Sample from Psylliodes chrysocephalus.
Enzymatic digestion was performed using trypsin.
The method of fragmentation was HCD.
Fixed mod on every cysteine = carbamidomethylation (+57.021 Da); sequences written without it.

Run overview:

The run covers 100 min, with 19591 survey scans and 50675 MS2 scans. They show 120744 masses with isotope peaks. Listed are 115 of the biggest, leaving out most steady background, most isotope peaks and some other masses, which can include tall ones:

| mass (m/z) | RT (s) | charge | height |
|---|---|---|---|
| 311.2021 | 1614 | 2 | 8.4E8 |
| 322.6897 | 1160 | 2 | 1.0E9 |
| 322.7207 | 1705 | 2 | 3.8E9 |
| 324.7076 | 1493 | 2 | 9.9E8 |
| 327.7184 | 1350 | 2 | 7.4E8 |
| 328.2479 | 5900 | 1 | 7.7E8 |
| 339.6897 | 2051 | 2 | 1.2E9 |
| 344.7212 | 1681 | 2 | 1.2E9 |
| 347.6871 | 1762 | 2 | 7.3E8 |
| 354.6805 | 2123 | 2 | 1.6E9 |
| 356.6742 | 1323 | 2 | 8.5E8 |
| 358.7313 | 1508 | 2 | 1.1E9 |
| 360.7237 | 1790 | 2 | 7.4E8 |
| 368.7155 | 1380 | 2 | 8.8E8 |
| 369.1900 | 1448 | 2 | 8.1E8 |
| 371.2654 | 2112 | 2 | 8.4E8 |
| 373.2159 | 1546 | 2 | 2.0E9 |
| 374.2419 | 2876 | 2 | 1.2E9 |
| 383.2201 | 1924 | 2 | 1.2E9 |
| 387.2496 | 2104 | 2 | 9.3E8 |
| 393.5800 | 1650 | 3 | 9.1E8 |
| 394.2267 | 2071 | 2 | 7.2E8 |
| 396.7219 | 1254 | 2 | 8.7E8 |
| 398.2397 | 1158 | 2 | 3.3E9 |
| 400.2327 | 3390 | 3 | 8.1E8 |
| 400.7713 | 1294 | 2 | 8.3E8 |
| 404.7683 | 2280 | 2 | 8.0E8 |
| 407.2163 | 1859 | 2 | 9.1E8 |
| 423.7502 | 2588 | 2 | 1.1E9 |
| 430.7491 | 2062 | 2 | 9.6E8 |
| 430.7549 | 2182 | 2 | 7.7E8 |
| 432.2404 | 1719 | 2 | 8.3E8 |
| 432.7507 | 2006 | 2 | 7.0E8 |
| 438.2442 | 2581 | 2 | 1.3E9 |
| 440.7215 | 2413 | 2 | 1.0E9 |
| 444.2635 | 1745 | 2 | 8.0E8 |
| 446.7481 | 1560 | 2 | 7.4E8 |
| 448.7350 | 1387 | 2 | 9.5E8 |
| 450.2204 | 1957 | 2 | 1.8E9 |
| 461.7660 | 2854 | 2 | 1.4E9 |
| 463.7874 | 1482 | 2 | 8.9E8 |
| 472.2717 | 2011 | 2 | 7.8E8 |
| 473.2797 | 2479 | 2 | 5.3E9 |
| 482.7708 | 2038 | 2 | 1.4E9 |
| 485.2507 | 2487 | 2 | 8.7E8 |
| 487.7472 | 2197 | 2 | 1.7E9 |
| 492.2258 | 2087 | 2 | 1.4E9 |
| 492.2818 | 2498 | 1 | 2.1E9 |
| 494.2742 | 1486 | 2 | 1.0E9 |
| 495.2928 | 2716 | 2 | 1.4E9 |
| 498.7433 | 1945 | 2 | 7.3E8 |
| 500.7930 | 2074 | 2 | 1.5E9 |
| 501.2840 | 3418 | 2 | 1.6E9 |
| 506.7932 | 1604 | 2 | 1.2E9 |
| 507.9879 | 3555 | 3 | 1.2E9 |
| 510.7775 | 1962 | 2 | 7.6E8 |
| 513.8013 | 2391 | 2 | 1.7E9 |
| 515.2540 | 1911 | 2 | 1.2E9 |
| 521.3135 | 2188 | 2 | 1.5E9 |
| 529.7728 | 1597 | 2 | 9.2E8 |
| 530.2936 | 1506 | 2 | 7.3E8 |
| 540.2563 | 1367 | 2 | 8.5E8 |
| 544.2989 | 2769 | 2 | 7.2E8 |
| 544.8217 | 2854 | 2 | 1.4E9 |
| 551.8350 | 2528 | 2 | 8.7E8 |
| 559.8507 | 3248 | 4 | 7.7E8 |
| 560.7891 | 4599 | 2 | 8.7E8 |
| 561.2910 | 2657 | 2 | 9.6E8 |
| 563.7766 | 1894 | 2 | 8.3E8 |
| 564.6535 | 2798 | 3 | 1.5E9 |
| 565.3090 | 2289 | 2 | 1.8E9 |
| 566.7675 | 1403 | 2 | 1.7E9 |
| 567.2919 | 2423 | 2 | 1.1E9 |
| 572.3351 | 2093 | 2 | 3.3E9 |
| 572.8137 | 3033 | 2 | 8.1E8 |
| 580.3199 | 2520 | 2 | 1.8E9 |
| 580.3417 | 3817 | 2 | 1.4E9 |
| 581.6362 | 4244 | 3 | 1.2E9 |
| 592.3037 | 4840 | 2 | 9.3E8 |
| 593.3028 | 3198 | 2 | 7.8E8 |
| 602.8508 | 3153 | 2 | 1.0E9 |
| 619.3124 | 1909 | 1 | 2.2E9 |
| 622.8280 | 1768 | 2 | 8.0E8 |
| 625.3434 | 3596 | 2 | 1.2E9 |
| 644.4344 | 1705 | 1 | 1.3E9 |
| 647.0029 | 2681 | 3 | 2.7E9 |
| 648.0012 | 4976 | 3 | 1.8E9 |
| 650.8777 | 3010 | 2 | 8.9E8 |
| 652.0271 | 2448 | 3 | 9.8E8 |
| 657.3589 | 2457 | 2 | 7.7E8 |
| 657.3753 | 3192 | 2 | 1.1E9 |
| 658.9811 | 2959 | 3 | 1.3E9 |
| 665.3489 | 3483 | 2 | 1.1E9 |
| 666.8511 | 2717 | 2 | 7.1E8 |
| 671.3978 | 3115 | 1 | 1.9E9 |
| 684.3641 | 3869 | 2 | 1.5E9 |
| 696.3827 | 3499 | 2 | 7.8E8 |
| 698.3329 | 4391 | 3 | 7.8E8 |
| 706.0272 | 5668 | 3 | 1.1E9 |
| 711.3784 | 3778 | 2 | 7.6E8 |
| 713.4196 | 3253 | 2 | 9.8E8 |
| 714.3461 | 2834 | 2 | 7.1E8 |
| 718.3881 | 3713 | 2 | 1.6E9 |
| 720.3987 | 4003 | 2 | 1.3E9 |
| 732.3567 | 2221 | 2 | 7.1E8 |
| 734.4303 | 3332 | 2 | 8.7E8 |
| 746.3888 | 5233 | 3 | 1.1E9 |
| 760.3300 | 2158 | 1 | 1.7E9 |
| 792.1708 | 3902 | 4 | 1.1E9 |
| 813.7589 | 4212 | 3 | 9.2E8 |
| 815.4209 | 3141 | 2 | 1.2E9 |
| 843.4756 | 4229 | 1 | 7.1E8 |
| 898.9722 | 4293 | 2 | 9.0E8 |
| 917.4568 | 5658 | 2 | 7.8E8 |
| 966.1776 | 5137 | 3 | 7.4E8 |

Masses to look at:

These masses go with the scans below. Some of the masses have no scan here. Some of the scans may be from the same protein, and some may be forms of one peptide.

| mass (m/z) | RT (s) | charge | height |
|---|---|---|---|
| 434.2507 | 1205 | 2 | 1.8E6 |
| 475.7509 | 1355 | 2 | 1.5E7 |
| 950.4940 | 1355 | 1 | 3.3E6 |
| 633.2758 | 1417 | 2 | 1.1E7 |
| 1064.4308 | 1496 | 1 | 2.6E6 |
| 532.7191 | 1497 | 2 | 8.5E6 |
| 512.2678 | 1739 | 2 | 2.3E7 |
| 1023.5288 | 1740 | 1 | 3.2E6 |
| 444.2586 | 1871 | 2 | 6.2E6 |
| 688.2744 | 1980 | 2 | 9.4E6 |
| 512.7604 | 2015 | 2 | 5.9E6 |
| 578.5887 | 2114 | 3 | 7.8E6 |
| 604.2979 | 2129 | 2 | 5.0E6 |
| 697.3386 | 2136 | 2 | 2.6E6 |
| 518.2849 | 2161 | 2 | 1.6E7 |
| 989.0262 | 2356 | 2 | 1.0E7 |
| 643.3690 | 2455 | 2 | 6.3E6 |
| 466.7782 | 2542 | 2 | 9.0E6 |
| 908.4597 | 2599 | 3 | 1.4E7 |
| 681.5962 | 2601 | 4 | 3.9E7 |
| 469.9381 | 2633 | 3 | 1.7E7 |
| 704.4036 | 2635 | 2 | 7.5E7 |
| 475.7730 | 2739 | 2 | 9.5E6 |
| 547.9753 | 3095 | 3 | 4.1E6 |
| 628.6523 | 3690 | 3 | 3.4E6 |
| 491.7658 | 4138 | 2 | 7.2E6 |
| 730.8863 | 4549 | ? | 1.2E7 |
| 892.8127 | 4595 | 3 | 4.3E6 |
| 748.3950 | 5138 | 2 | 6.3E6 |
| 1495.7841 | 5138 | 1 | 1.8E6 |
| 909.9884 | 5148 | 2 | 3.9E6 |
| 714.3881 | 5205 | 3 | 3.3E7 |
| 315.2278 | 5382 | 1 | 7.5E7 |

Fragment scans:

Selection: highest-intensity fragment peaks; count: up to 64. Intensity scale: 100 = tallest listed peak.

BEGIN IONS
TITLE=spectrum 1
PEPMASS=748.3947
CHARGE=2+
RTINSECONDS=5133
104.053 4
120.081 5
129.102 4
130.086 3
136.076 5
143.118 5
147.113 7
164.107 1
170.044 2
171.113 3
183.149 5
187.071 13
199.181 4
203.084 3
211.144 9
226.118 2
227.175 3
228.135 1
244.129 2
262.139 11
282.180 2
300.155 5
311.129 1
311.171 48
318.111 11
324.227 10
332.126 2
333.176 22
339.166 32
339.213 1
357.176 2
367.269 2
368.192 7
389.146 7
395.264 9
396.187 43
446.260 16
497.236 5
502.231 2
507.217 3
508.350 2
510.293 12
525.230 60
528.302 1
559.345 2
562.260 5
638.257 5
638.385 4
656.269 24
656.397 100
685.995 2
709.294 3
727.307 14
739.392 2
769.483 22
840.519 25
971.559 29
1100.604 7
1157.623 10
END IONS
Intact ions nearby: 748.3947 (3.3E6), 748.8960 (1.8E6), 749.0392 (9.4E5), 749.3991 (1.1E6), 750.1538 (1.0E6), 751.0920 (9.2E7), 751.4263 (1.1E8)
Sequences that fit: {"(pyro)-QGGLGEMAIPLLADK": "99%"}
Identified fragments: 104.05 M immonium; 129.10 y1-H2O; 130.09 y1-NH3; 143.12 int(GL-CO); 147.11 y1; 171.11 int(GL); 183.15 int(IP-CO); 187.07 int(GE); 199.18 int(LL-CO); 203.08 int(MA); 211.14 int(IP); 227.18 int(LL); 228.14 int(GGL); 244.13 y2-H2O; 262.14 y2; 282.18 int(AIP); 300.16 int(LGE); 311.17 a4; 318.11 int(GEM); 324.23 int(IPL); 332.13 int(EMA); 333.18 y3; 339.17 b4; 357.18 int(GLGE); 368.19 a5; 389.15 int(GEMA); 395.26 int(AIPL); 396.19 b5; 446.26 y4; 497.24 a6; 507.22 b6-H2O; 510.29 int(PLLAD); 525.23 b6; 559.35 y5; 638.26 b7-H2O; 638.39 y6-H2O; 656.27 b7; 656.40 y6; 709.29 b8-H2O; 727.31 b8; 739.39 p-H2O++; 769.48 y7; 840.52 y8; 971.56 y9; 1100.60 y10; 1157.62 y11

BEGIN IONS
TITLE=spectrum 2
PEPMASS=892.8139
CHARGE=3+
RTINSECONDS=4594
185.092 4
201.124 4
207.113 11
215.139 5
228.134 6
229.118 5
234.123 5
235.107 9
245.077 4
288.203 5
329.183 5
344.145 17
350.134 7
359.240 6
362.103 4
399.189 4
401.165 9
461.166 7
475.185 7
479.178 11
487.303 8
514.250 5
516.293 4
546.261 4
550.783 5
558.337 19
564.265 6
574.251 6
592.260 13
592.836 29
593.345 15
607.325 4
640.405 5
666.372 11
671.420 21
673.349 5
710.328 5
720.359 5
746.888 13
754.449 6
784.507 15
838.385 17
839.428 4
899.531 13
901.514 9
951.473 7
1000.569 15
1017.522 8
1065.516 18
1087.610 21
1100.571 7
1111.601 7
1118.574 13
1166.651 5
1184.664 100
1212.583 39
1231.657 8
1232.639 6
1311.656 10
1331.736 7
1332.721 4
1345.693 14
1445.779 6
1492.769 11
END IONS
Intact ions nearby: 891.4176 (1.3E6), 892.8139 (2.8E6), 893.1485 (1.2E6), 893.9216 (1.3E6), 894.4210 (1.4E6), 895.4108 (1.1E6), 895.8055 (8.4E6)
Sequences that fit: {"YADEIKPSITLNFPSTDILAQAIR": "99%"}
Identified fragments: 185.09 int(PS); 201.12 int(SI); 207.11 a2; 215.14 int(IT); 228.13 int(LN); 235.11 b2; 245.08 int(DE); 288.20 y2; 329.18 int(TLN); 350.13 b3; 359.24 y3; 401.17 int(PSTD); 461.17 b4-H2O; 479.18 b4; 487.30 y4; 514.25 int(PSTDI); 550.78 b10-H2O++; 558.34 y5; 564.27 a5; 574.25 b5-H2O; 592.26 b5; 592.84 y11++; 607.33 b11-H2O++; 666.37 y12++; 671.42 y6; 673.35 b12++; 720.36 b6; 746.89 b13++; 784.51 y7; 899.53 y8; 1000.57 y9; 1017.52 b9; 1087.61 y10; 1100.57 b10-H2O; 1118.57 b10; 1166.65 y11-H2O; 1184.66 y11; 1231.66 b11; 1331.74 y12; 1345.69 b12; 1445.78 y13; 1492.77 b13
Probably co-isolated: LDDMVFNIQQEFMR (2+), giving 229.12 b2; 344.15 b3; 475.19 b4; 710.33 y5; 838.39 y6; 951.47 y7; 1065.52 y8; 1212.58 y9; 1311.66 y10

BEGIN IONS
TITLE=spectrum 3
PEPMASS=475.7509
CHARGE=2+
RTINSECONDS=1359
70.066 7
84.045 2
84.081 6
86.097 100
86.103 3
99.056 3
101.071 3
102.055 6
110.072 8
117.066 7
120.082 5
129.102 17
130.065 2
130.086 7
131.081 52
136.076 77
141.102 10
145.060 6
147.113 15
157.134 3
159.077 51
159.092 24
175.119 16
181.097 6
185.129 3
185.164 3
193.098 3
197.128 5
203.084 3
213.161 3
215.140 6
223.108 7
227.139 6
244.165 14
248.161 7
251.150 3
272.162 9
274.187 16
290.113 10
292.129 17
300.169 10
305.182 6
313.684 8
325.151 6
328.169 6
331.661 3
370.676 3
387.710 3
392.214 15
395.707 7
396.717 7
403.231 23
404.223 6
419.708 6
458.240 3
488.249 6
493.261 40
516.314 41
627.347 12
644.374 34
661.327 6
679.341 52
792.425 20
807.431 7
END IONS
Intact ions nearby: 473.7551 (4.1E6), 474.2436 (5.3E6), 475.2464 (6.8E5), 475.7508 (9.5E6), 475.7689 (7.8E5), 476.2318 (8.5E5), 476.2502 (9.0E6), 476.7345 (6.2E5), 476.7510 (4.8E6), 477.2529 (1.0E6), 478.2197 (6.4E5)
Sequences that fit: {"SALWTSGTK": "99%"}
Identified fragments: 84.08 K-NH3 immonium; 86.10 L/I immonium; 129.10 y1-H2O; 130.09 y1-NH3; 131.08 a2; 147.11 y1; 157.13 int(AL-CO); 159.08 b2; 159.09 W immonium; 185.13 int(AL); 244.17 a3; 248.16 y2; 272.16 b3; 300.17 int(LW); 305.18 y3; 331.66 y6-NH3++; 387.71 y7-H2O++; 392.21 y4; 396.72 y7++; 458.24 b4; 488.25 int(LWTS); 493.26 y5; 661.33 y6-H2O; 679.34 y6; 792.43 y7
Probably co-isolated: GSYQIEVR (2+), giving 145.06 b2; 175.12 y1; 274.19 y2; 403.23 y3; 516.31 y4; 644.37 y5; 807.43 y6

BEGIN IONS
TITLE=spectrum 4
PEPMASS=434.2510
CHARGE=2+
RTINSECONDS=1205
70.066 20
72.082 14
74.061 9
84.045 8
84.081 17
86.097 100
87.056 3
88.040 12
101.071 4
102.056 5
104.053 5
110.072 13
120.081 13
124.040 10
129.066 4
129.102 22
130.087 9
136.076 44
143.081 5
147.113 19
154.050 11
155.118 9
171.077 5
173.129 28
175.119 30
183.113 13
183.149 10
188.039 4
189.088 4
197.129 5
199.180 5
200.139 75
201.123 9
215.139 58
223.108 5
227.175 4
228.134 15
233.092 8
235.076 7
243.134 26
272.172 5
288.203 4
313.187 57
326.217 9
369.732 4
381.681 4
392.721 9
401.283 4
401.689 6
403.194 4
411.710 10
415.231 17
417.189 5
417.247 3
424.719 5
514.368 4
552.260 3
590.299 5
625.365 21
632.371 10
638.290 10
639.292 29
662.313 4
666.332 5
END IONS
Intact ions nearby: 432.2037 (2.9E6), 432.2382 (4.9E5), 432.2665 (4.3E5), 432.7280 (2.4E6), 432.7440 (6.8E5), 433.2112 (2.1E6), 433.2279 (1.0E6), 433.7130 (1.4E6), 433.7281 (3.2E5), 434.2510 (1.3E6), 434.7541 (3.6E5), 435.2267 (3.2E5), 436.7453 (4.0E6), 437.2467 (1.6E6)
Sequences that fit: no confident match

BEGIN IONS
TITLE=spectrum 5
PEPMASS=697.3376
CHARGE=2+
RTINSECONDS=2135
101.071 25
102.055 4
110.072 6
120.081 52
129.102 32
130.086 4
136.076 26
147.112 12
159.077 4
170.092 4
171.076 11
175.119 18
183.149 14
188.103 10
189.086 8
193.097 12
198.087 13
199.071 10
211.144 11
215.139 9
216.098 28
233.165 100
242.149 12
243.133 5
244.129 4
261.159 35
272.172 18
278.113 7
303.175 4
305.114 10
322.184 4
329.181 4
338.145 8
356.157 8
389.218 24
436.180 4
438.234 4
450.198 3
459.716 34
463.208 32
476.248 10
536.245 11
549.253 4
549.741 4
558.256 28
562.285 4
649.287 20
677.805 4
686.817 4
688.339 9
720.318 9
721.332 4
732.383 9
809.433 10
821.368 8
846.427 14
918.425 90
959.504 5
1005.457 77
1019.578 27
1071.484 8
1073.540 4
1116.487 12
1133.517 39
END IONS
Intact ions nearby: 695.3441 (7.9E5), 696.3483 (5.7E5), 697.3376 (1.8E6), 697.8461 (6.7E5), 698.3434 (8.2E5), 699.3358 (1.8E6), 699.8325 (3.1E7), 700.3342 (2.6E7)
Sequences that fit: {"FIQSPTAWCQR": "99%"}
Identified fragments: 101.07 Q immonium; 120.08 F immonium; 175.12 y1; 188.10 int(QS-CO); 198.09 int(QS-H2O); 216.10 int(QS); 233.17 a2; 242.15 int(IQ); 261.16 b2; 303.18 y2; 329.18 int(IQS); 389.22 b3; 459.72 y7++; 463.21 y3; 476.25 b4; 558.26 y9-H2O++; 649.29 y4; 688.34 p-H2O++; 720.32 y5; 821.37 y6; 918.43 y7; 1005.46 y8; 1116.49 y9-NH3; 1133.52 y9

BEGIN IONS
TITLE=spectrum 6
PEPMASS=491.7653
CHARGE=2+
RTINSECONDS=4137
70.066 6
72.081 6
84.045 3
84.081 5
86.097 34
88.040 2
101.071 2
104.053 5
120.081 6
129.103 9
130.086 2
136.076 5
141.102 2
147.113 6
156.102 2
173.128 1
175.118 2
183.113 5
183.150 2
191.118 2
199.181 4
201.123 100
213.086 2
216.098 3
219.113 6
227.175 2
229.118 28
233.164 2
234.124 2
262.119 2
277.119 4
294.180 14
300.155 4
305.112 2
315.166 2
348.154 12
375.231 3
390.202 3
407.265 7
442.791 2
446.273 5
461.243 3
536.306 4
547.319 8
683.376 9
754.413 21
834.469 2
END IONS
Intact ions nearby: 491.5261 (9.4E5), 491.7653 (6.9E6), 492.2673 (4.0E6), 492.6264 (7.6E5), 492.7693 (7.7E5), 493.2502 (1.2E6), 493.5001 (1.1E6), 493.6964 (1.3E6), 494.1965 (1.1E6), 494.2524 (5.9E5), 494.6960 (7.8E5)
Sequences that fit: {"DLAFEIFK": "99%"}
Identified fragments: 84.05 E-H2O immonium; 84.08 K-NH3 immonium; 86.10 L/I immonium; 88.04 a1; 120.08 F immonium; 129.10 y1-H2O; 130.09 y1-NH3; 147.11 y1; 191.12 int(AF-CO); 201.12 a2; 219.11 int(AF); 229.12 b2; 277.12 int(FE); 294.18 y2; 300.16 b3; 348.15 int(AFE); 390.20 int(FEI); 407.27 y3; 536.31 y4; 683.38 y5; 754.41 y6

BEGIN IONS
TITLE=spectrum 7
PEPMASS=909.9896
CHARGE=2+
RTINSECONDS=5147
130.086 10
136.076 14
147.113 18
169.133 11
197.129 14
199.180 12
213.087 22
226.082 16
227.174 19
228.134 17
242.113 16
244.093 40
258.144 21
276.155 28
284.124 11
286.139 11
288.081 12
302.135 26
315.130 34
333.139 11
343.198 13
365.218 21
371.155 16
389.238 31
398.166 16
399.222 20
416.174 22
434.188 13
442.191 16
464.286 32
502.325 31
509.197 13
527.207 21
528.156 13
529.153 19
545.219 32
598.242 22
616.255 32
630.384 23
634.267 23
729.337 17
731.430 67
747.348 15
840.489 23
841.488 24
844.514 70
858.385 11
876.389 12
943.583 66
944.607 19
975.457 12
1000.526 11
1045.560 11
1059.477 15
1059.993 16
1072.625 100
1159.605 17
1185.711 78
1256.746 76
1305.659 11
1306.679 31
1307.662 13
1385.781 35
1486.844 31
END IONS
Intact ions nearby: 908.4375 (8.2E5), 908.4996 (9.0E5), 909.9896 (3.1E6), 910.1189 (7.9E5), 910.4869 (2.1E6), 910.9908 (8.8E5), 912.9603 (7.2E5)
Sequences that fit: {"SSSATEALEVITQLLEK": "99%"}
Identified fragments: 130.09 y1-NH3; 147.11 y1; 199.18 int(LL-CO); 227.17 int(LL); 244.09 b3-H2O; 258.14 y2-H2O; 276.16 y2; 284.12 int(ATE-H2O); 302.14 int(ATE); 315.13 b4-H2O; 333.14 b4; 343.20 int(ITQ); 389.24 y3; 416.17 b5-H2O; 434.19 b5; 502.33 y4; 545.22 b6-H2O; 616.26 b7-H2O; 630.38 y5; 634.27 b7; 729.34 b8-H2O; 731.43 y6; 747.35 b8; 844.51 y7; 858.39 b9-H2O; 876.39 b9; 943.58 y8; 975.46 b10; 1072.63 y9; 1185.71 y10; 1256.75 y11; 1385.78 y12; 1486.84 y13

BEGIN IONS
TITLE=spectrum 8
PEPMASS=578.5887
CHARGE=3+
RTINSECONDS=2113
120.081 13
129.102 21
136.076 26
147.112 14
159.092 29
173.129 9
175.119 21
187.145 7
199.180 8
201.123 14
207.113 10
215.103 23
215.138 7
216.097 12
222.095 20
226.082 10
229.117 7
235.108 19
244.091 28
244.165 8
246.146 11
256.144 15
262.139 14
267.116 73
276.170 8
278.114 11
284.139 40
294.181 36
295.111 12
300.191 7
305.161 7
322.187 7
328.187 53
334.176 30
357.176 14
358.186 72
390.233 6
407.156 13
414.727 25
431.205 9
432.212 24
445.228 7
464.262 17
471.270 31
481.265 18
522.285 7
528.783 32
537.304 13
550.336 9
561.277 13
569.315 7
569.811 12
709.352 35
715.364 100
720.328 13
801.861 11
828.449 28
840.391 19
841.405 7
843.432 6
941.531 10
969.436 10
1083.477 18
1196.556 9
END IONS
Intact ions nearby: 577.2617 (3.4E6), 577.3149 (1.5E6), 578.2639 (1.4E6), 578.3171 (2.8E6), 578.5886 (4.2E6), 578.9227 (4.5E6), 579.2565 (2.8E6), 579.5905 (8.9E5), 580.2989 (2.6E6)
Sequences that fit: {"MYNELNEMGDFKDK": "99%"}
Identified fragments: 120.08 F immonium; 129.10 y1-H2O; 136.08 Y immonium; 147.11 y1; 262.14 y2; 267.12 a2; 295.11 b2; 357.18 int(NEL); 390.23 y3; 407.16 int(YNE); 537.30 y4; 709.35 y6; 720.33 y12++; 801.86 y13++; 840.39 y7; 969.44 y8; 1083.48 y9; 1196.56 y10

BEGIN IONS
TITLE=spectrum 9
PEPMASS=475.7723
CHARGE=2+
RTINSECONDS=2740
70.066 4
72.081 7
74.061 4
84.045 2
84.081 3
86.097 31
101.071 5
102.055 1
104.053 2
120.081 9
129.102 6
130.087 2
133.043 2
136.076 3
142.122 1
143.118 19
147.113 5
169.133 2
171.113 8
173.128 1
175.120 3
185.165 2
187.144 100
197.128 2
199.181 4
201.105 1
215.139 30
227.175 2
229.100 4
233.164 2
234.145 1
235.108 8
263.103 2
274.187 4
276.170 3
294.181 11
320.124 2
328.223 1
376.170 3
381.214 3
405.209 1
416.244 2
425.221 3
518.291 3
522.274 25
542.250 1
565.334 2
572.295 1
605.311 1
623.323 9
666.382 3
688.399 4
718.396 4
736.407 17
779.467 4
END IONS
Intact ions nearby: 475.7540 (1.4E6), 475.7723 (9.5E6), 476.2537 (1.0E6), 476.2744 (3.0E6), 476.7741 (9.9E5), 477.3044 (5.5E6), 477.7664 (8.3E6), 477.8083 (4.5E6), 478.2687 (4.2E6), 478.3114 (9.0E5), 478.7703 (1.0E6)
Sequences that fit: {"TLLTPMFK": "99%"}
Identified fragments: 70.07 P immonium; 74.06 a1; 84.08 K-NH3 immonium; 86.10 L/I immonium; 104.05 M immonium; 120.08 F immonium; 129.10 y1-H2O; 130.09 y1-NH3; 147.11 y1; 187.14 a2; 197.13 b2-H2O; 199.18 int(LL-CO); 201.11 int(PM-CO); 215.14 b2; 227.18 int(LL); 229.10 int(PM); 276.17 y2-H2O; 294.18 y2; 328.22 b3; 376.17 int(PMF); 416.24 y7-H2O++; 425.22 y3; 522.27 y4; 605.31 y5-H2O; 623.32 y5; 718.40 y6-H2O; 736.41 y6

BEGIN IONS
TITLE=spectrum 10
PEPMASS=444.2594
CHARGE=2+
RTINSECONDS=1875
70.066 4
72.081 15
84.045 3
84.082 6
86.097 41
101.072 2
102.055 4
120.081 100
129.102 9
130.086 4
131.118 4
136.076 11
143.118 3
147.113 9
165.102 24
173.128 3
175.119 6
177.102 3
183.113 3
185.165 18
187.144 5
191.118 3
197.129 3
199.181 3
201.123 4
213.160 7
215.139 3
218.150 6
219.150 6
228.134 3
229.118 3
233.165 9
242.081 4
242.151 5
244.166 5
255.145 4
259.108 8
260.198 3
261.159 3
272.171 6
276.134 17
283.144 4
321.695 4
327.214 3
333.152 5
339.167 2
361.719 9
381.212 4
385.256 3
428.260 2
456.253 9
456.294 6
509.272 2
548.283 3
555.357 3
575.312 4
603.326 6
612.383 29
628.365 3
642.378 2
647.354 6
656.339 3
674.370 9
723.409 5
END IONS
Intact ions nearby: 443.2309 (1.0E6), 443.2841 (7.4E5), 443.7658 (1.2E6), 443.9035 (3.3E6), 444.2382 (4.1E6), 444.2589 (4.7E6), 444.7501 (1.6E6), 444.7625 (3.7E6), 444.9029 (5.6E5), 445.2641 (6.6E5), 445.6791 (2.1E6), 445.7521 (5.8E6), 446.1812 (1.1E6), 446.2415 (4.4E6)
Sequences that fit: {"FQGVALPR": "99%"}
Identified fragments: 70.07 P immonium; 72.08 V immonium; 84.05 Q-NH3 immonium; 86.10 L/I immonium; 101.07 Q immonium; 120.08 F immonium; 175.12 y1; 228.13 int(GVA); 255.15 y2-NH3; 259.11 b2-NH3; 272.17 y2; 276.13 b2; 333.15 b3; 385.26 y3; 456.29 y4; 555.36 y5; 612.38 y6; 723.41 y7-NH3
Probably co-isolated: RVAEFAFQYAK (3+), giving 147.11 y1; 218.15 y2; 327.21 b3; 381.21 y3; 456.25 b4; 509.27 y4; 603.33 b5; 656.34 y5

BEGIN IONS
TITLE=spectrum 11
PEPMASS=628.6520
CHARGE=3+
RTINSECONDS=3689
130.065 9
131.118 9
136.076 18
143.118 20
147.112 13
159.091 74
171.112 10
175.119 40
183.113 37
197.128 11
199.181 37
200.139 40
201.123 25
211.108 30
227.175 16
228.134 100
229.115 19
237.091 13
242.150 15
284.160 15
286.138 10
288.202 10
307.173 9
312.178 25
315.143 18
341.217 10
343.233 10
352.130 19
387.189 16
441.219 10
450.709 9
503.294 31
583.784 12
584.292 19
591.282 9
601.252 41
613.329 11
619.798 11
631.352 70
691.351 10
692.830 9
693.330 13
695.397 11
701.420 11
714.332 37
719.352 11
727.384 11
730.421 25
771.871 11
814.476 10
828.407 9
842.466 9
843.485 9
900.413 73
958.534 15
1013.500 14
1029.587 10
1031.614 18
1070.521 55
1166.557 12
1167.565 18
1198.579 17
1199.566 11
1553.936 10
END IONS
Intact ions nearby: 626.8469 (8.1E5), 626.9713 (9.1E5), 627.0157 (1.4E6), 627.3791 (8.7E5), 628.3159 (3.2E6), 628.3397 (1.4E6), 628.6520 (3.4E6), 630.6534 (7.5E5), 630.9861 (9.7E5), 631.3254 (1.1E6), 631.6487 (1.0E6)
Sequences that fit: {"LNLGTWQGIWLCEHR with an M+1 precursor": "99%"}
Identified fragments: 143.12 int(LG-CO); 159.09 W immonium; 171.11 int(LG); 175.12 y1; 200.14 a2; 211.11 b2-NH3; 228.13 b2; 312.18 y2; 315.14 int(WQ); 341.22 b3; 441.22 y3; 450.71 y6++; 591.28 y9-NH3++; 601.25 y4; 692.83 y10++; 693.33 y10++ iso1; 714.33 y5; 771.87 y12++; 828.41 y13++; 900.41 y6; 1013.50 y7; 1070.52 y8; 1198.58 y9

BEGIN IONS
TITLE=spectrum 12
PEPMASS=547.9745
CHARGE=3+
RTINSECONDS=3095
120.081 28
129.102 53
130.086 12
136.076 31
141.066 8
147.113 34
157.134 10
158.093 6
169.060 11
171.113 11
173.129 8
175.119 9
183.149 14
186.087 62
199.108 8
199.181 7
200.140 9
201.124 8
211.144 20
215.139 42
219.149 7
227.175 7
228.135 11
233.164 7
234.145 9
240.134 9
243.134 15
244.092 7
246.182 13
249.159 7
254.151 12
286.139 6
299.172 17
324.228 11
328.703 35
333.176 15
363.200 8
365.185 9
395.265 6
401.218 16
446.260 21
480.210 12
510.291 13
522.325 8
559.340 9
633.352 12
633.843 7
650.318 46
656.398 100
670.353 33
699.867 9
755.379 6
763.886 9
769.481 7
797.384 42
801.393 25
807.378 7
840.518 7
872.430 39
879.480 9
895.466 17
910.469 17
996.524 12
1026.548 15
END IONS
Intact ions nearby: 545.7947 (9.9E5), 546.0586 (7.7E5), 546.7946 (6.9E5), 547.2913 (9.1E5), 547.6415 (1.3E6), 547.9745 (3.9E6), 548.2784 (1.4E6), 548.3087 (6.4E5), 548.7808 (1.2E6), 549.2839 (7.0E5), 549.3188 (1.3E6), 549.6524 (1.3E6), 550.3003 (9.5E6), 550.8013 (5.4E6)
Sequences that fit: {"KQGGLGEMAIPLLADK with an M+1 precursor": "99%"}
Identified fragments: 120.08 b2-H2O++; 129.10 y1-H2O; 130.09 y1-NH3; 147.11 y1; 228.14 int(GGL); 240.13 b2-NH3; 324.23 int(IPL); 328.70 y6++; 333.18 y3; 395.27 int(AIPL); 446.26 y4; 510.29 int(PLLAD); 559.34 y5; 656.40 y6; 670.35 b7; 769.48 y7; 801.39 b8; 840.52 y8; 872.43 b9

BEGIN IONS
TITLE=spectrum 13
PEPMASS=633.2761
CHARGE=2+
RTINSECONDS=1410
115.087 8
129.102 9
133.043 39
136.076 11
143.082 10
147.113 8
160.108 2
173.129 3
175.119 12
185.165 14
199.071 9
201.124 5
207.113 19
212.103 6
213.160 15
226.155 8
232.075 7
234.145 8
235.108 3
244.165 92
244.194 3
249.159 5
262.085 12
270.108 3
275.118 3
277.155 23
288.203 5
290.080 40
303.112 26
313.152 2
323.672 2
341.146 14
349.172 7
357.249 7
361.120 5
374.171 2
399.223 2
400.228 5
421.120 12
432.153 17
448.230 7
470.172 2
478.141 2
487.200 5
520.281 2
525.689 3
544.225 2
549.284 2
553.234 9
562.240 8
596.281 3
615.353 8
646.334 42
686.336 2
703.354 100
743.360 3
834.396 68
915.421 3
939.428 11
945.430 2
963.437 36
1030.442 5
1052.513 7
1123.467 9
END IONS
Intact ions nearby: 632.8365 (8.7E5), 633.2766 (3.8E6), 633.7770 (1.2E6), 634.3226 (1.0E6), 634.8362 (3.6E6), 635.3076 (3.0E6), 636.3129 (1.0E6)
Sequences that fit: {"AACEMGPTCLR": "99%"}
Identified fragments: 115.09 a2; 133.04 C(cam) immonium; 143.08 b2; 175.12 y1; 232.08 int(AC); 262.09 int(TC); 275.12 a3; 288.20 y2; 290.08 int(CE); 303.11 b3; 323.67 y5++; 361.12 int(ACE); 421.12 int(CEM); 432.15 b4; 448.23 y3; 478.14 int(CEMG); 549.28 y4; 553.23 y9-H2O++; 562.24 y9++; 646.33 y5; 703.35 y6; 834.40 y7; 945.43 y8-H2O; 963.44 y8; 1123.47 y9

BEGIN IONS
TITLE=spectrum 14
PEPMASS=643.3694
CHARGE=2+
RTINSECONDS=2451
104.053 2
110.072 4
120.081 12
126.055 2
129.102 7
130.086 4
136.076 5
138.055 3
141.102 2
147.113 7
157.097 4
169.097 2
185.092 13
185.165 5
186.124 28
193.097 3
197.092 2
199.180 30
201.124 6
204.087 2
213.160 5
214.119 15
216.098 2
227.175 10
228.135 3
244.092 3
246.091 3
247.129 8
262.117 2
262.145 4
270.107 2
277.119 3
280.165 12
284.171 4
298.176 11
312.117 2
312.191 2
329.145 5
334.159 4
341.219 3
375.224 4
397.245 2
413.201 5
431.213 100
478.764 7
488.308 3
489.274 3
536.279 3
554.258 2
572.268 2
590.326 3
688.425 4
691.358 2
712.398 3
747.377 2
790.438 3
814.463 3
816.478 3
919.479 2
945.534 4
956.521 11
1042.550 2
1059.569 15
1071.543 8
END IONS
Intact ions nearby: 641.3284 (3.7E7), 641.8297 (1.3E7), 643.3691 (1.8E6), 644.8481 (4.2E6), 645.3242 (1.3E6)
Sequences that fit: {"IINEQSLILDK": "99%"}
Identified fragments: 129.10 y1-H2O; 130.09 y1-NH3; 147.11 y1; 199.18 a2; 227.18 b2; 341.22 b3; 375.22 y3; 488.31 y4; 688.43 y6; 816.48 y7; 945.53 y8; 1042.55 y9-NH3; 1059.57 y9
Probably co-isolated: NVDPFSELVHK (2+), giving 214.12 b2; 284.17 y2; 329.15 b3; 712.40 y6; 956.52 y8; 1071.54 y9

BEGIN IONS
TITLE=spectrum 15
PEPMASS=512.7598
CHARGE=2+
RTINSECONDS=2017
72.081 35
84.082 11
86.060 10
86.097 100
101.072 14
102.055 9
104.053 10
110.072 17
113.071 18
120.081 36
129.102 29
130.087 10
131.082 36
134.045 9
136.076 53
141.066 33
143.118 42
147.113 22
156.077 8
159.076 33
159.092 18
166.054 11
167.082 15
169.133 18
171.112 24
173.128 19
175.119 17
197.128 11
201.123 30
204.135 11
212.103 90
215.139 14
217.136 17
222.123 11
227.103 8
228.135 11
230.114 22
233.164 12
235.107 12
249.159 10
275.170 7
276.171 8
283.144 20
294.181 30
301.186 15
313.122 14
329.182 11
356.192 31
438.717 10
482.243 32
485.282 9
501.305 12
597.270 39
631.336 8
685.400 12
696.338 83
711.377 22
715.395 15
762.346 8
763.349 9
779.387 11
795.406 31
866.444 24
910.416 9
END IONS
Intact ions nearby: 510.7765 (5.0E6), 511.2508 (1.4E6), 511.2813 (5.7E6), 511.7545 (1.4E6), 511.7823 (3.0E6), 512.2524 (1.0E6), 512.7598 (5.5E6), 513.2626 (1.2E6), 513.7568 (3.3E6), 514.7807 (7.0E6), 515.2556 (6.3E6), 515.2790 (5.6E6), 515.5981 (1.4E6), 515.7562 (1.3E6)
Sequences that fit: {"GTAVVN(deam)GMFK": "99%"}
Identified fragments: 72.08 V immonium; 84.08 K-NH3 immonium; 104.05 M immonium; 120.08 F immonium; 129.10 y1-H2O; 130.09 y1-NH3; 131.08 a2; 141.07 b2-H2O; 143.12 int(AV-CO); 147.11 y1; 159.08 b2; 171.11 int(AV); 212.10 b3-H2O; 230.11 b3; 276.17 y2-H2O; 294.18 y2; 301.19 a4; 329.18 b4; 482.24 y4; 597.27 y5; 696.34 y6; 795.41 y7; 866.44 y8

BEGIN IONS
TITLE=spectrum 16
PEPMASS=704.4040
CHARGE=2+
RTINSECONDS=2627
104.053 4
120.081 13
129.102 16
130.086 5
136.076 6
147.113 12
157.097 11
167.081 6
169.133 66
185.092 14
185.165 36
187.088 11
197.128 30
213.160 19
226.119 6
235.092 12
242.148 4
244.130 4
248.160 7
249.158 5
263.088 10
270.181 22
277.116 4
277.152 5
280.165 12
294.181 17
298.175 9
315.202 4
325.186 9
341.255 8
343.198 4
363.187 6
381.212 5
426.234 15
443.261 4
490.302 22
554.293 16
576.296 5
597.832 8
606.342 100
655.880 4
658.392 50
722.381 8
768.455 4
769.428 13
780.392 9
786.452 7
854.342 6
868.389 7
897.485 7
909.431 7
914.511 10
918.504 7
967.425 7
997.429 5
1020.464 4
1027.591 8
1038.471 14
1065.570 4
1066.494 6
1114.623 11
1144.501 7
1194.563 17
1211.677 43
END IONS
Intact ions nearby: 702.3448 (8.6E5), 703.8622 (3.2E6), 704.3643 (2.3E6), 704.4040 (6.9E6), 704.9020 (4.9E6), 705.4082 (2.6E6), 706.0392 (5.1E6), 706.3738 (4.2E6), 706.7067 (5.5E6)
Sequences that fit: {"PVPSLQQPAPVFK": "99%"}
Identified fragments: 120.08 F immonium; 129.10 y1-H2O; 130.09 y1-NH3; 147.11 y1; 157.10 int(PS-CO); 167.08 int(PS-H2O); 169.13 a2; 185.09 int(PS); 197.13 b2; 226.12 int(QP); 242.15 int(LQ); 277.15 y2-NH3; 280.17 int(PSL-H2O); 294.18 b3; 298.18 int(PSL); 381.21 b4; 426.23 int(PSLQ); 490.30 y4; 554.29 int(PSLQQ); 597.83 y11-NH3++; 606.34 y11++; 655.88 y12++; 658.39 y6; 769.43 y7-NH3; 786.45 y7; 897.49 y8-NH3; 914.51 y8; 918.50 b9; 1027.59 y9; 1114.62 b11; 1211.68 y11

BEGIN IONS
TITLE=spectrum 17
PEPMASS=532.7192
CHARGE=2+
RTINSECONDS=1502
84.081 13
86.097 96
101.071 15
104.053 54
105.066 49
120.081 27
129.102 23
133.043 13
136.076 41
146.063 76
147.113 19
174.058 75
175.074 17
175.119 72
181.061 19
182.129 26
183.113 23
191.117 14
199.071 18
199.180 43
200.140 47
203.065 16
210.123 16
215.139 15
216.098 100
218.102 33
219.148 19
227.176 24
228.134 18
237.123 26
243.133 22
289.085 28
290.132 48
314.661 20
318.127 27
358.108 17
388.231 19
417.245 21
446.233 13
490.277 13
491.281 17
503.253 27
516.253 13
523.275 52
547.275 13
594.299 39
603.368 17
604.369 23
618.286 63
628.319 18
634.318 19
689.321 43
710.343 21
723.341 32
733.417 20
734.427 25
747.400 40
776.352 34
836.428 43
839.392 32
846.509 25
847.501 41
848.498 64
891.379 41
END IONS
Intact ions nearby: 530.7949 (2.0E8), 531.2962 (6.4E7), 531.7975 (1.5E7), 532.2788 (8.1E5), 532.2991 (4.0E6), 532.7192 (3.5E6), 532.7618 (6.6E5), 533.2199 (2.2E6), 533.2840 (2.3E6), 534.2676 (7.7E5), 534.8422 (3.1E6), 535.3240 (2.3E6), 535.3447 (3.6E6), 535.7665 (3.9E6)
Sequences that fit: {"(ac)-MDSADDNVR": "99%"}
Identified fragments: 104.05 M immonium; 146.06 a1; 174.06 b1; 175.12 y1; 289.09 b2; 358.11 b3-H2O; 388.23 y3; 503.25 y4; 618.29 y5; 689.32 y6; 776.35 y7; 891.38 y8

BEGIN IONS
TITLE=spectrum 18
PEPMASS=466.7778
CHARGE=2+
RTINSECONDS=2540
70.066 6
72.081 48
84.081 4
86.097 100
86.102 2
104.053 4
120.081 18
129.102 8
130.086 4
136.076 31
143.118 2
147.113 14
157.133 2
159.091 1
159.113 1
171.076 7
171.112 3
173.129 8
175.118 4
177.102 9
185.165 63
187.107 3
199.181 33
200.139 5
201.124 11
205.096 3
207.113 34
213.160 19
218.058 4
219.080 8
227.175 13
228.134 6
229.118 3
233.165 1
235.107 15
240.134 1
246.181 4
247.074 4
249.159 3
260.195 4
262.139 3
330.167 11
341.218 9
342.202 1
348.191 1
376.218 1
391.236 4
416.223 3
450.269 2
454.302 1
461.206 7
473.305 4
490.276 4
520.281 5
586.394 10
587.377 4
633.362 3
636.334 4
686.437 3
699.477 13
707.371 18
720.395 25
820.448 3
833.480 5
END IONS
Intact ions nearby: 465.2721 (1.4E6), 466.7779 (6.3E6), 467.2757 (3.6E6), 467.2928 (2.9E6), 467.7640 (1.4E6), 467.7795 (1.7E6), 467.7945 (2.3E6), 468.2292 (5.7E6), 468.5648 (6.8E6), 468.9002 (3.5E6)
Sequences that fit: {"VLSIEMIK": "99%"}
Identified fragments: 72.08 V immonium; 84.08 K-NH3 immonium; 86.10 L/I immonium; 104.05 M immonium; 129.10 y1-H2O; 130.09 y1-NH3; 147.11 y1; 173.13 int(LS-CO); 185.17 a2; 201.12 int(LS); 213.16 b2; 260.20 y2; 330.17 int(SIE); 391.24 y3; 461.21 int(SIEM); 520.28 y4; 633.36 y5; 720.40 y6; 833.48 y7
Probably co-isolated: AYILNIVK (2+), giving 235.11 b2; 246.18 y2; 348.19 b3; 473.31 y4; 586.39 y5; 699.48 y6

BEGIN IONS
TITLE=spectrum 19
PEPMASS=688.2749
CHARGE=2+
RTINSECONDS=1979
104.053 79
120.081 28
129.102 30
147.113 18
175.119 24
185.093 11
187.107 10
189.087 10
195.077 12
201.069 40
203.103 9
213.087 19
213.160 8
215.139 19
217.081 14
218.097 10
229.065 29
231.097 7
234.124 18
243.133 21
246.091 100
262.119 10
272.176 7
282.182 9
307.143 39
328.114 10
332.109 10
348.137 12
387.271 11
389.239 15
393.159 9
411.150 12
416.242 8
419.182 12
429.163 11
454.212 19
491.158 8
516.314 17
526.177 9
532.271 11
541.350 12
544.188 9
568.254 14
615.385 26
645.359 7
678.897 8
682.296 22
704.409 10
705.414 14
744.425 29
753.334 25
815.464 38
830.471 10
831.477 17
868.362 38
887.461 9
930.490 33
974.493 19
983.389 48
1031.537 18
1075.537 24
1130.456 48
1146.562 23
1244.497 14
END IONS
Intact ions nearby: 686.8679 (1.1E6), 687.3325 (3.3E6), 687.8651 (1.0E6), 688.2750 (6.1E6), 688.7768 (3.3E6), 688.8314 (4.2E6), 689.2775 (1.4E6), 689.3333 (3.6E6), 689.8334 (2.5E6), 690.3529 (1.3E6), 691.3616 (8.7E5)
Sequences that fit: {"MNFDDANNFCK": "99%"}
Identified fragments: 104.05 M immonium; 120.08 F immonium; 129.10 y1-H2O; 147.11 y1; 218.10 a2; 229.07 b2-NH3; 234.12 int(NF-CO); 246.09 b2; 262.12 int(NF); 307.14 y2; 393.16 b3; 454.21 y3; 491.16 b4-NH3; 568.25 y4; 682.30 y5; 753.33 y6; 868.36 y7; 983.39 y8; 1130.46 y9; 1244.50 y10
Probably co-isolated: ETDTDAEVELVR (2+), giving 175.12 y1; 231.10 b2; 387.27 y3; 516.31 y4; 615.39 y5; 744.43 y6; 815.46 y7; 930.49 y8; 1031.54 y9; 1146.56 y10

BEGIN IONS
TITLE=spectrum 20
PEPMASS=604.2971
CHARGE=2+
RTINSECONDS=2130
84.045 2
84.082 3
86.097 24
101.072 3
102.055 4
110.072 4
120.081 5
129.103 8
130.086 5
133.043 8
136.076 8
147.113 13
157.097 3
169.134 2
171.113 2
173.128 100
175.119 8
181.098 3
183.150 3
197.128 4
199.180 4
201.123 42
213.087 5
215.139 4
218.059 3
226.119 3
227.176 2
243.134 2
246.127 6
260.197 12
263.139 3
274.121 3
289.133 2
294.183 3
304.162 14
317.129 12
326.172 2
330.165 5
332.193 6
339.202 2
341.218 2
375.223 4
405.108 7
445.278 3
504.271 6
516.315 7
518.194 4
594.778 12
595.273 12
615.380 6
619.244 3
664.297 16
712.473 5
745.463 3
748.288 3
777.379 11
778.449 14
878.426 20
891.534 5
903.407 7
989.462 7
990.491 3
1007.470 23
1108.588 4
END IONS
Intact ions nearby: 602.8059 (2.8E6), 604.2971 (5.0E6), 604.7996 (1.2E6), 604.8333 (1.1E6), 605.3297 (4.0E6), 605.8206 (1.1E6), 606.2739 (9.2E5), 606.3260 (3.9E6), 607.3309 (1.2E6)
Sequences that fit: {"SLETLCEDIK": "99%"}
Identified fragments: 84.05 E-H2O immonium; 84.08 K-NH3 immonium; 86.10 L/I immonium; 102.06 E immonium; 129.10 y1-H2O; 130.09 y1-NH3; 133.04 C(cam) immonium; 147.11 y1; 173.13 a2; 197.13 int(TL-H2O); 201.12 b2; 215.14 int(TL); 243.13 int(LE); 246.13 int(LC-CO); 260.20 y2; 274.12 int(LC); 330.17 b3; 375.22 y3; 405.11 int(CED); 504.27 y4; 518.19 int(LCED); 664.30 y5; 777.38 y6; 878.43 y7; 989.46 y8-H2O; 1007.47 y8

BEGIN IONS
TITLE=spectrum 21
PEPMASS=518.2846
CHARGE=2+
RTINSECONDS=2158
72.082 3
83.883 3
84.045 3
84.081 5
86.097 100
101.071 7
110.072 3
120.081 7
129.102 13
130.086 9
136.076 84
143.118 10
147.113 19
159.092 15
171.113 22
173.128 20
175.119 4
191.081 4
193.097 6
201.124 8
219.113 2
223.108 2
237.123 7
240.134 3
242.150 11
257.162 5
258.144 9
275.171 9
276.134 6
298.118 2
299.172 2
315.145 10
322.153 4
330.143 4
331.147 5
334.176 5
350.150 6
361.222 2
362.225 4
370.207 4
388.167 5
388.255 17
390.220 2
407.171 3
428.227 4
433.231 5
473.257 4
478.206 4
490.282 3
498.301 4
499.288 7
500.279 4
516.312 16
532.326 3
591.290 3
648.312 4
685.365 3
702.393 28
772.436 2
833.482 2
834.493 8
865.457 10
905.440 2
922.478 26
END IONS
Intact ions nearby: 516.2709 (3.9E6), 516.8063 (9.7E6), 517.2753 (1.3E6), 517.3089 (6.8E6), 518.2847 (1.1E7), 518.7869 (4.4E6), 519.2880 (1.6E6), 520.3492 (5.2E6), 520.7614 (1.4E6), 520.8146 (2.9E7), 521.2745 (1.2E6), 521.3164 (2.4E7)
Sequences that fit: {"LGYWQLQK": "99%"}
Identified fragments: 84.05 Q-NH3 immonium; 84.08 K-NH3 immonium; 86.10 L/I immonium; 101.07 Q immonium; 129.10 y1-H2O; 130.09 y1-NH3; 136.08 Y immonium; 143.12 a2; 147.11 y1; 159.09 W immonium; 171.11 b2; 242.15 int(QL); 257.16 y2-H2O; 258.14 y2-NH3; 275.17 y2; 315.15 int(WQ); 322.15 int(YW-CO); 334.18 b3; 350.15 int(YW); 370.21 int(QLQ); 388.26 y3; 407.17 int(GYW); 428.23 int(WQL); 433.23 y6++; 478.21 int(YWQ); 498.30 y4-H2O; 499.29 y4-NH3; 516.31 y4; 591.29 int(YWQL); 648.31 b5; 685.37 y5-NH3; 702.39 y5; 865.46 y6; 922.48 y7

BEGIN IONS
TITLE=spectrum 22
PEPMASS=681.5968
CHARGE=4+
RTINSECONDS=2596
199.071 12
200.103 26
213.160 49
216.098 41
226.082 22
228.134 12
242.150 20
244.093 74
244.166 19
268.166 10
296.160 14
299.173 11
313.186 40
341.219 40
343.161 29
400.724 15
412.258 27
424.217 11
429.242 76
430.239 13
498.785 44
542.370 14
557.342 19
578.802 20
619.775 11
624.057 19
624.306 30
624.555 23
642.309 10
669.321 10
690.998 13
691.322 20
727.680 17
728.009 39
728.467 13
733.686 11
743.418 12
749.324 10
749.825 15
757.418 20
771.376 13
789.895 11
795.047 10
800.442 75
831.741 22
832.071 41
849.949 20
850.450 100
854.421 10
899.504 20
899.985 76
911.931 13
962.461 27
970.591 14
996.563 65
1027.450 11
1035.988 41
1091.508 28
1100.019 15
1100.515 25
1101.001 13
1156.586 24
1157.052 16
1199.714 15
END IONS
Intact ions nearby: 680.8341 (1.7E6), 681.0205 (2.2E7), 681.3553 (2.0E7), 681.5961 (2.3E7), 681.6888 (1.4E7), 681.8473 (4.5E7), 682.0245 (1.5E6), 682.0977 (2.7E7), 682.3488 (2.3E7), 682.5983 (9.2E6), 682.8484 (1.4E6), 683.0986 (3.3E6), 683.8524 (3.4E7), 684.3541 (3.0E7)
Sequences that fit: {"LVQAIQFTDEHGEVCPVGWKPGQK": "99%"}
Identified fragments: 200.10 int(QA); 213.16 b2; 228.13 int(VQ); 242.15 int(IQ); 299.17 int(VQA); 313.19 int(QAI); 341.22 b3; 400.72 y7++; 412.26 b4; 429.24 y4; 498.79 y9++; 557.34 y5; 578.80 y10++; 691.00 y18+++; 733.69 y19+++; 743.42 y6; 771.38 y20+++; 789.90 y14++; 795.05 y21+++; 800.44 y7; 854.42 y15++; 899.50 y8; 911.93 y16++; 962.46 b17++; 996.56 y9; 1035.99 y18++; 1091.51 y19-NH3++; 1100.02 y19++; 1100.52 y19++ iso1; 1156.59 y10
Probably co-isolated: NEVGEDQADIEISVLGKPK (3+), giving 244.09 b2; 244.17 y2; 343.16 b3; 542.37 y5; 728.47 y7; 970.59 y9

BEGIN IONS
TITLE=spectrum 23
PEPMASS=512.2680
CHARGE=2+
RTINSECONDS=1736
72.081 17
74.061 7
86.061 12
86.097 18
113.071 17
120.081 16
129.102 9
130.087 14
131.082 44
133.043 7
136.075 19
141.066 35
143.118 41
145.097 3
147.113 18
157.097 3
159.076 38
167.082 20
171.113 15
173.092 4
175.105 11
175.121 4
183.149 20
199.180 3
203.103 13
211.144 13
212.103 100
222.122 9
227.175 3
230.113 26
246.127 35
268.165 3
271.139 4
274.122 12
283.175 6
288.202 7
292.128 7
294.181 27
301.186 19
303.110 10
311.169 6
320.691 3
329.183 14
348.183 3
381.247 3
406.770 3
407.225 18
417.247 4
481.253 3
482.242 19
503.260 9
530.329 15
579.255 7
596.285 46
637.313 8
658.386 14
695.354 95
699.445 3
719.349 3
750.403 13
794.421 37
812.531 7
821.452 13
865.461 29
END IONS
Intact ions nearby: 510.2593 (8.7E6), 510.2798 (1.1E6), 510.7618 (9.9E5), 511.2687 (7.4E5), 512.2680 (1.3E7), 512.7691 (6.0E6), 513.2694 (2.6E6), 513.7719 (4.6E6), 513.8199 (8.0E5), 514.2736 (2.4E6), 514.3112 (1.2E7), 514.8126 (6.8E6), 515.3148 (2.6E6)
Relative to scan 15, this peptide measures about 0.98 Da lighter. Recurring here: that scan's b2, b3, b4, y1, y2 and y4. Shifted by that mass: scan 15's y5 to 596.29, y6 to 695.35, y7 to 794.42, y8 to 865.46.
Sequences that fit: {"GTAVVNGMFK": "99%"}
Identified fragments: 72.08 V immonium; 74.06 T immonium; 120.08 F immonium; 129.10 y1-H2O; 130.09 y1-NH3; 131.08 a2; 141.07 b2-H2O; 143.12 int(AV-CO); 145.10 int(TA-CO); 147.11 y1; 159.08 b2; 171.11 int(AV); 173.09 int(TA); 212.10 b3-H2O; 230.11 b3; 271.14 int(VNG); 294.18 y2; 301.19 a4; 303.11 int(NGM); 311.17 b4-H2O; 329.18 b4; 348.18 y6++; 482.24 y4; 503.26 p-H2O++; 579.26 y5-NH3; 596.29 y5; 695.35 y6; 794.42 y7; 865.46 y8

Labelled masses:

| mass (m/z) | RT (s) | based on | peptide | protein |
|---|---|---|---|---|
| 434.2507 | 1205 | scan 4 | unknown | - |
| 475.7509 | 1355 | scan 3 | SALWTSGTK | C-type lectin domain-containing protein (A0A9P0D060) |
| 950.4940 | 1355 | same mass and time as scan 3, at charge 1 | SALWTSGTK | C-type lectin domain-containing protein (A0A9P0D060) |
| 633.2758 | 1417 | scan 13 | AACEMGPTCLR | Amino acid transporter transmembrane domain-containing protein (A0A9P0G3U7) |
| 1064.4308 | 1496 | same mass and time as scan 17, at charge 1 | (ac)-MDSADDNVR | Amino acid transporter transmembrane domain-containing protein (A0A9P0G3U7) |
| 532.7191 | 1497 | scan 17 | (ac)-MDSADDNVR | Amino acid transporter transmembrane domain-containing protein (A0A9P0G3U7) |
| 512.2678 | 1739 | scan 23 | GTAVVNGMFK | thioredoxin-dependent peroxiredoxin (A0A9P0D3R7) |
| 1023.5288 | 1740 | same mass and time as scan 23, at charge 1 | GTAVVNGMFK | thioredoxin-dependent peroxiredoxin (A0A9P0D3R7) |
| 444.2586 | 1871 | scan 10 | FQGVALPR | TGS domain-containing protein (A0A9P0GHM6) |
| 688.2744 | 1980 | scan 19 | MNFDDANNFCK | C-type lectin domain-containing protein (A0A9P0D060) |
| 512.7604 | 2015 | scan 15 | GTAVVN(deam)GMFK | thioredoxin-dependent peroxiredoxin (A0A9P0D3R7) |
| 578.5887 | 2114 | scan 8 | MYNELNEMGDFKDK | C-type lectin domain-containing protein (A0A9P0D060) |
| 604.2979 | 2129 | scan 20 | SLETLCEDIK | Uncharacterized protein (A0A9P0CP38) |
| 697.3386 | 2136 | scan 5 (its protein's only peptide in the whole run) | FIQSPTAWCQR | Uncharacterized protein (A0A9P0CG92) (rests on one peptide) |
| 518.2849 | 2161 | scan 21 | LGYWQLQK | Uncharacterized protein (A0A9P0CP38) |
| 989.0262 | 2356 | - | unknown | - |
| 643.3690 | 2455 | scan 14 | IINEQSLILDK | Cytochrome P450 (A0A9P0CD34) |
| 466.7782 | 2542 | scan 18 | VLSIEMIK | TGS domain-containing protein (A0A9P0GHM6) |
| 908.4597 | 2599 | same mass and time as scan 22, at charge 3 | LVQAIQFTDEHGEVCPVGWKPGQK | thioredoxin-dependent peroxiredoxin (A0A9P0D3R7) |
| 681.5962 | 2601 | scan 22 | LVQAIQFTDEHGEVCPVGWKPGQK | thioredoxin-dependent peroxiredoxin (A0A9P0D3R7) |
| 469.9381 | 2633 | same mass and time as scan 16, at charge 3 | PVPSLQQPAPVFK | thioredoxin-dependent peroxiredoxin (A0A9P0D3R7) |
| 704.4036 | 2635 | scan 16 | PVPSLQQPAPVFK | thioredoxin-dependent peroxiredoxin (A0A9P0D3R7) |
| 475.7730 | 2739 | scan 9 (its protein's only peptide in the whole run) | TLLTPMFK | Peptidase M14 domain-containing protein (A0A9P0D5D6) (rests on one peptide) |
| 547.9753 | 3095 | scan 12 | KQGGLGEMAIPLLADK with an M+1 precursor | thioredoxin-dependent peroxiredoxin (A0A9P0D3R7) |
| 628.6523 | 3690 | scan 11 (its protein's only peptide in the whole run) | LNLGTWQGIWLCEHR with an M+1 precursor | Uncharacterized protein (A0A9P0CG92) (rests on one peptide) |
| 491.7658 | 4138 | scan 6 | DLAFEIFK | TGS domain-containing protein (A0A9P0GHM6) |
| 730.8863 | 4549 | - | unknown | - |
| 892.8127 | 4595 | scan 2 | YADEIKPSITLNFPSTDILAQAIR | Amino acid transporter transmembrane domain-containing protein (A0A9P0G3U7) |
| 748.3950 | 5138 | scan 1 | (pyro)-QGGLGEMAIPLLADK | thioredoxin-dependent peroxiredoxin (A0A9P0D3R7) |
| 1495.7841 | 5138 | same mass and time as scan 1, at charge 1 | (pyro)-QGGLGEMAIPLLADK | thioredoxin-dependent peroxiredoxin (A0A9P0D3R7) |
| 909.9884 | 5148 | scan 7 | SSSATEALEVITQLLEK | Secernin-2 (A0A9P0GGZ7) |
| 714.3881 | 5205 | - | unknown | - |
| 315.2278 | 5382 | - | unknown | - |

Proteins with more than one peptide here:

- Scans 1, 12, 15, 16, 22 and 23: 5 peptides of thioredoxin-dependent peroxiredoxin (PSYICH_LOCUS10592, A0A9P0D3R7). These scans cover residues 2-24, 90-105 and 156-179 of its 196 residues.
- Scans 2, 13 and 17: 3 peptides of Amino acid transporter transmembrane domain-containing protein (PSYICH_LOCUS2572, A0A9P0G3U7). These scans cover residues 1-9, 120-130 and 300-323 of its 462 residues.
- Scans 3, 8 and 19: 3 peptides of C-type lectin domain-containing protein (PSYICH_LOCUS9496, A0A9P0D060). These scans cover residues 46-56 and 74-96 of its 160 residues.
- Scans 5 and 11: 2 peptides of Uncharacterized protein (PSYICH_LOCUS1992, A0A9P0CG92). These scans cover residues 7-17 and 121-135 of its 170 residues.
- Scans 6, 10 and 18: 3 peptides of TGS domain-containing protein (PSYICH_LOCUS10698, A0A9P0GHM6). These scans cover residues 185-192, 208-215 and 281-288 of its 331 residues.
- Scans 20 and 21: 2 peptides of Uncharacterized protein (PSYICH_LOCUS5207, A0A9P0CP38). These scans cover residues 62-71 and 98-105 of its 176 residues.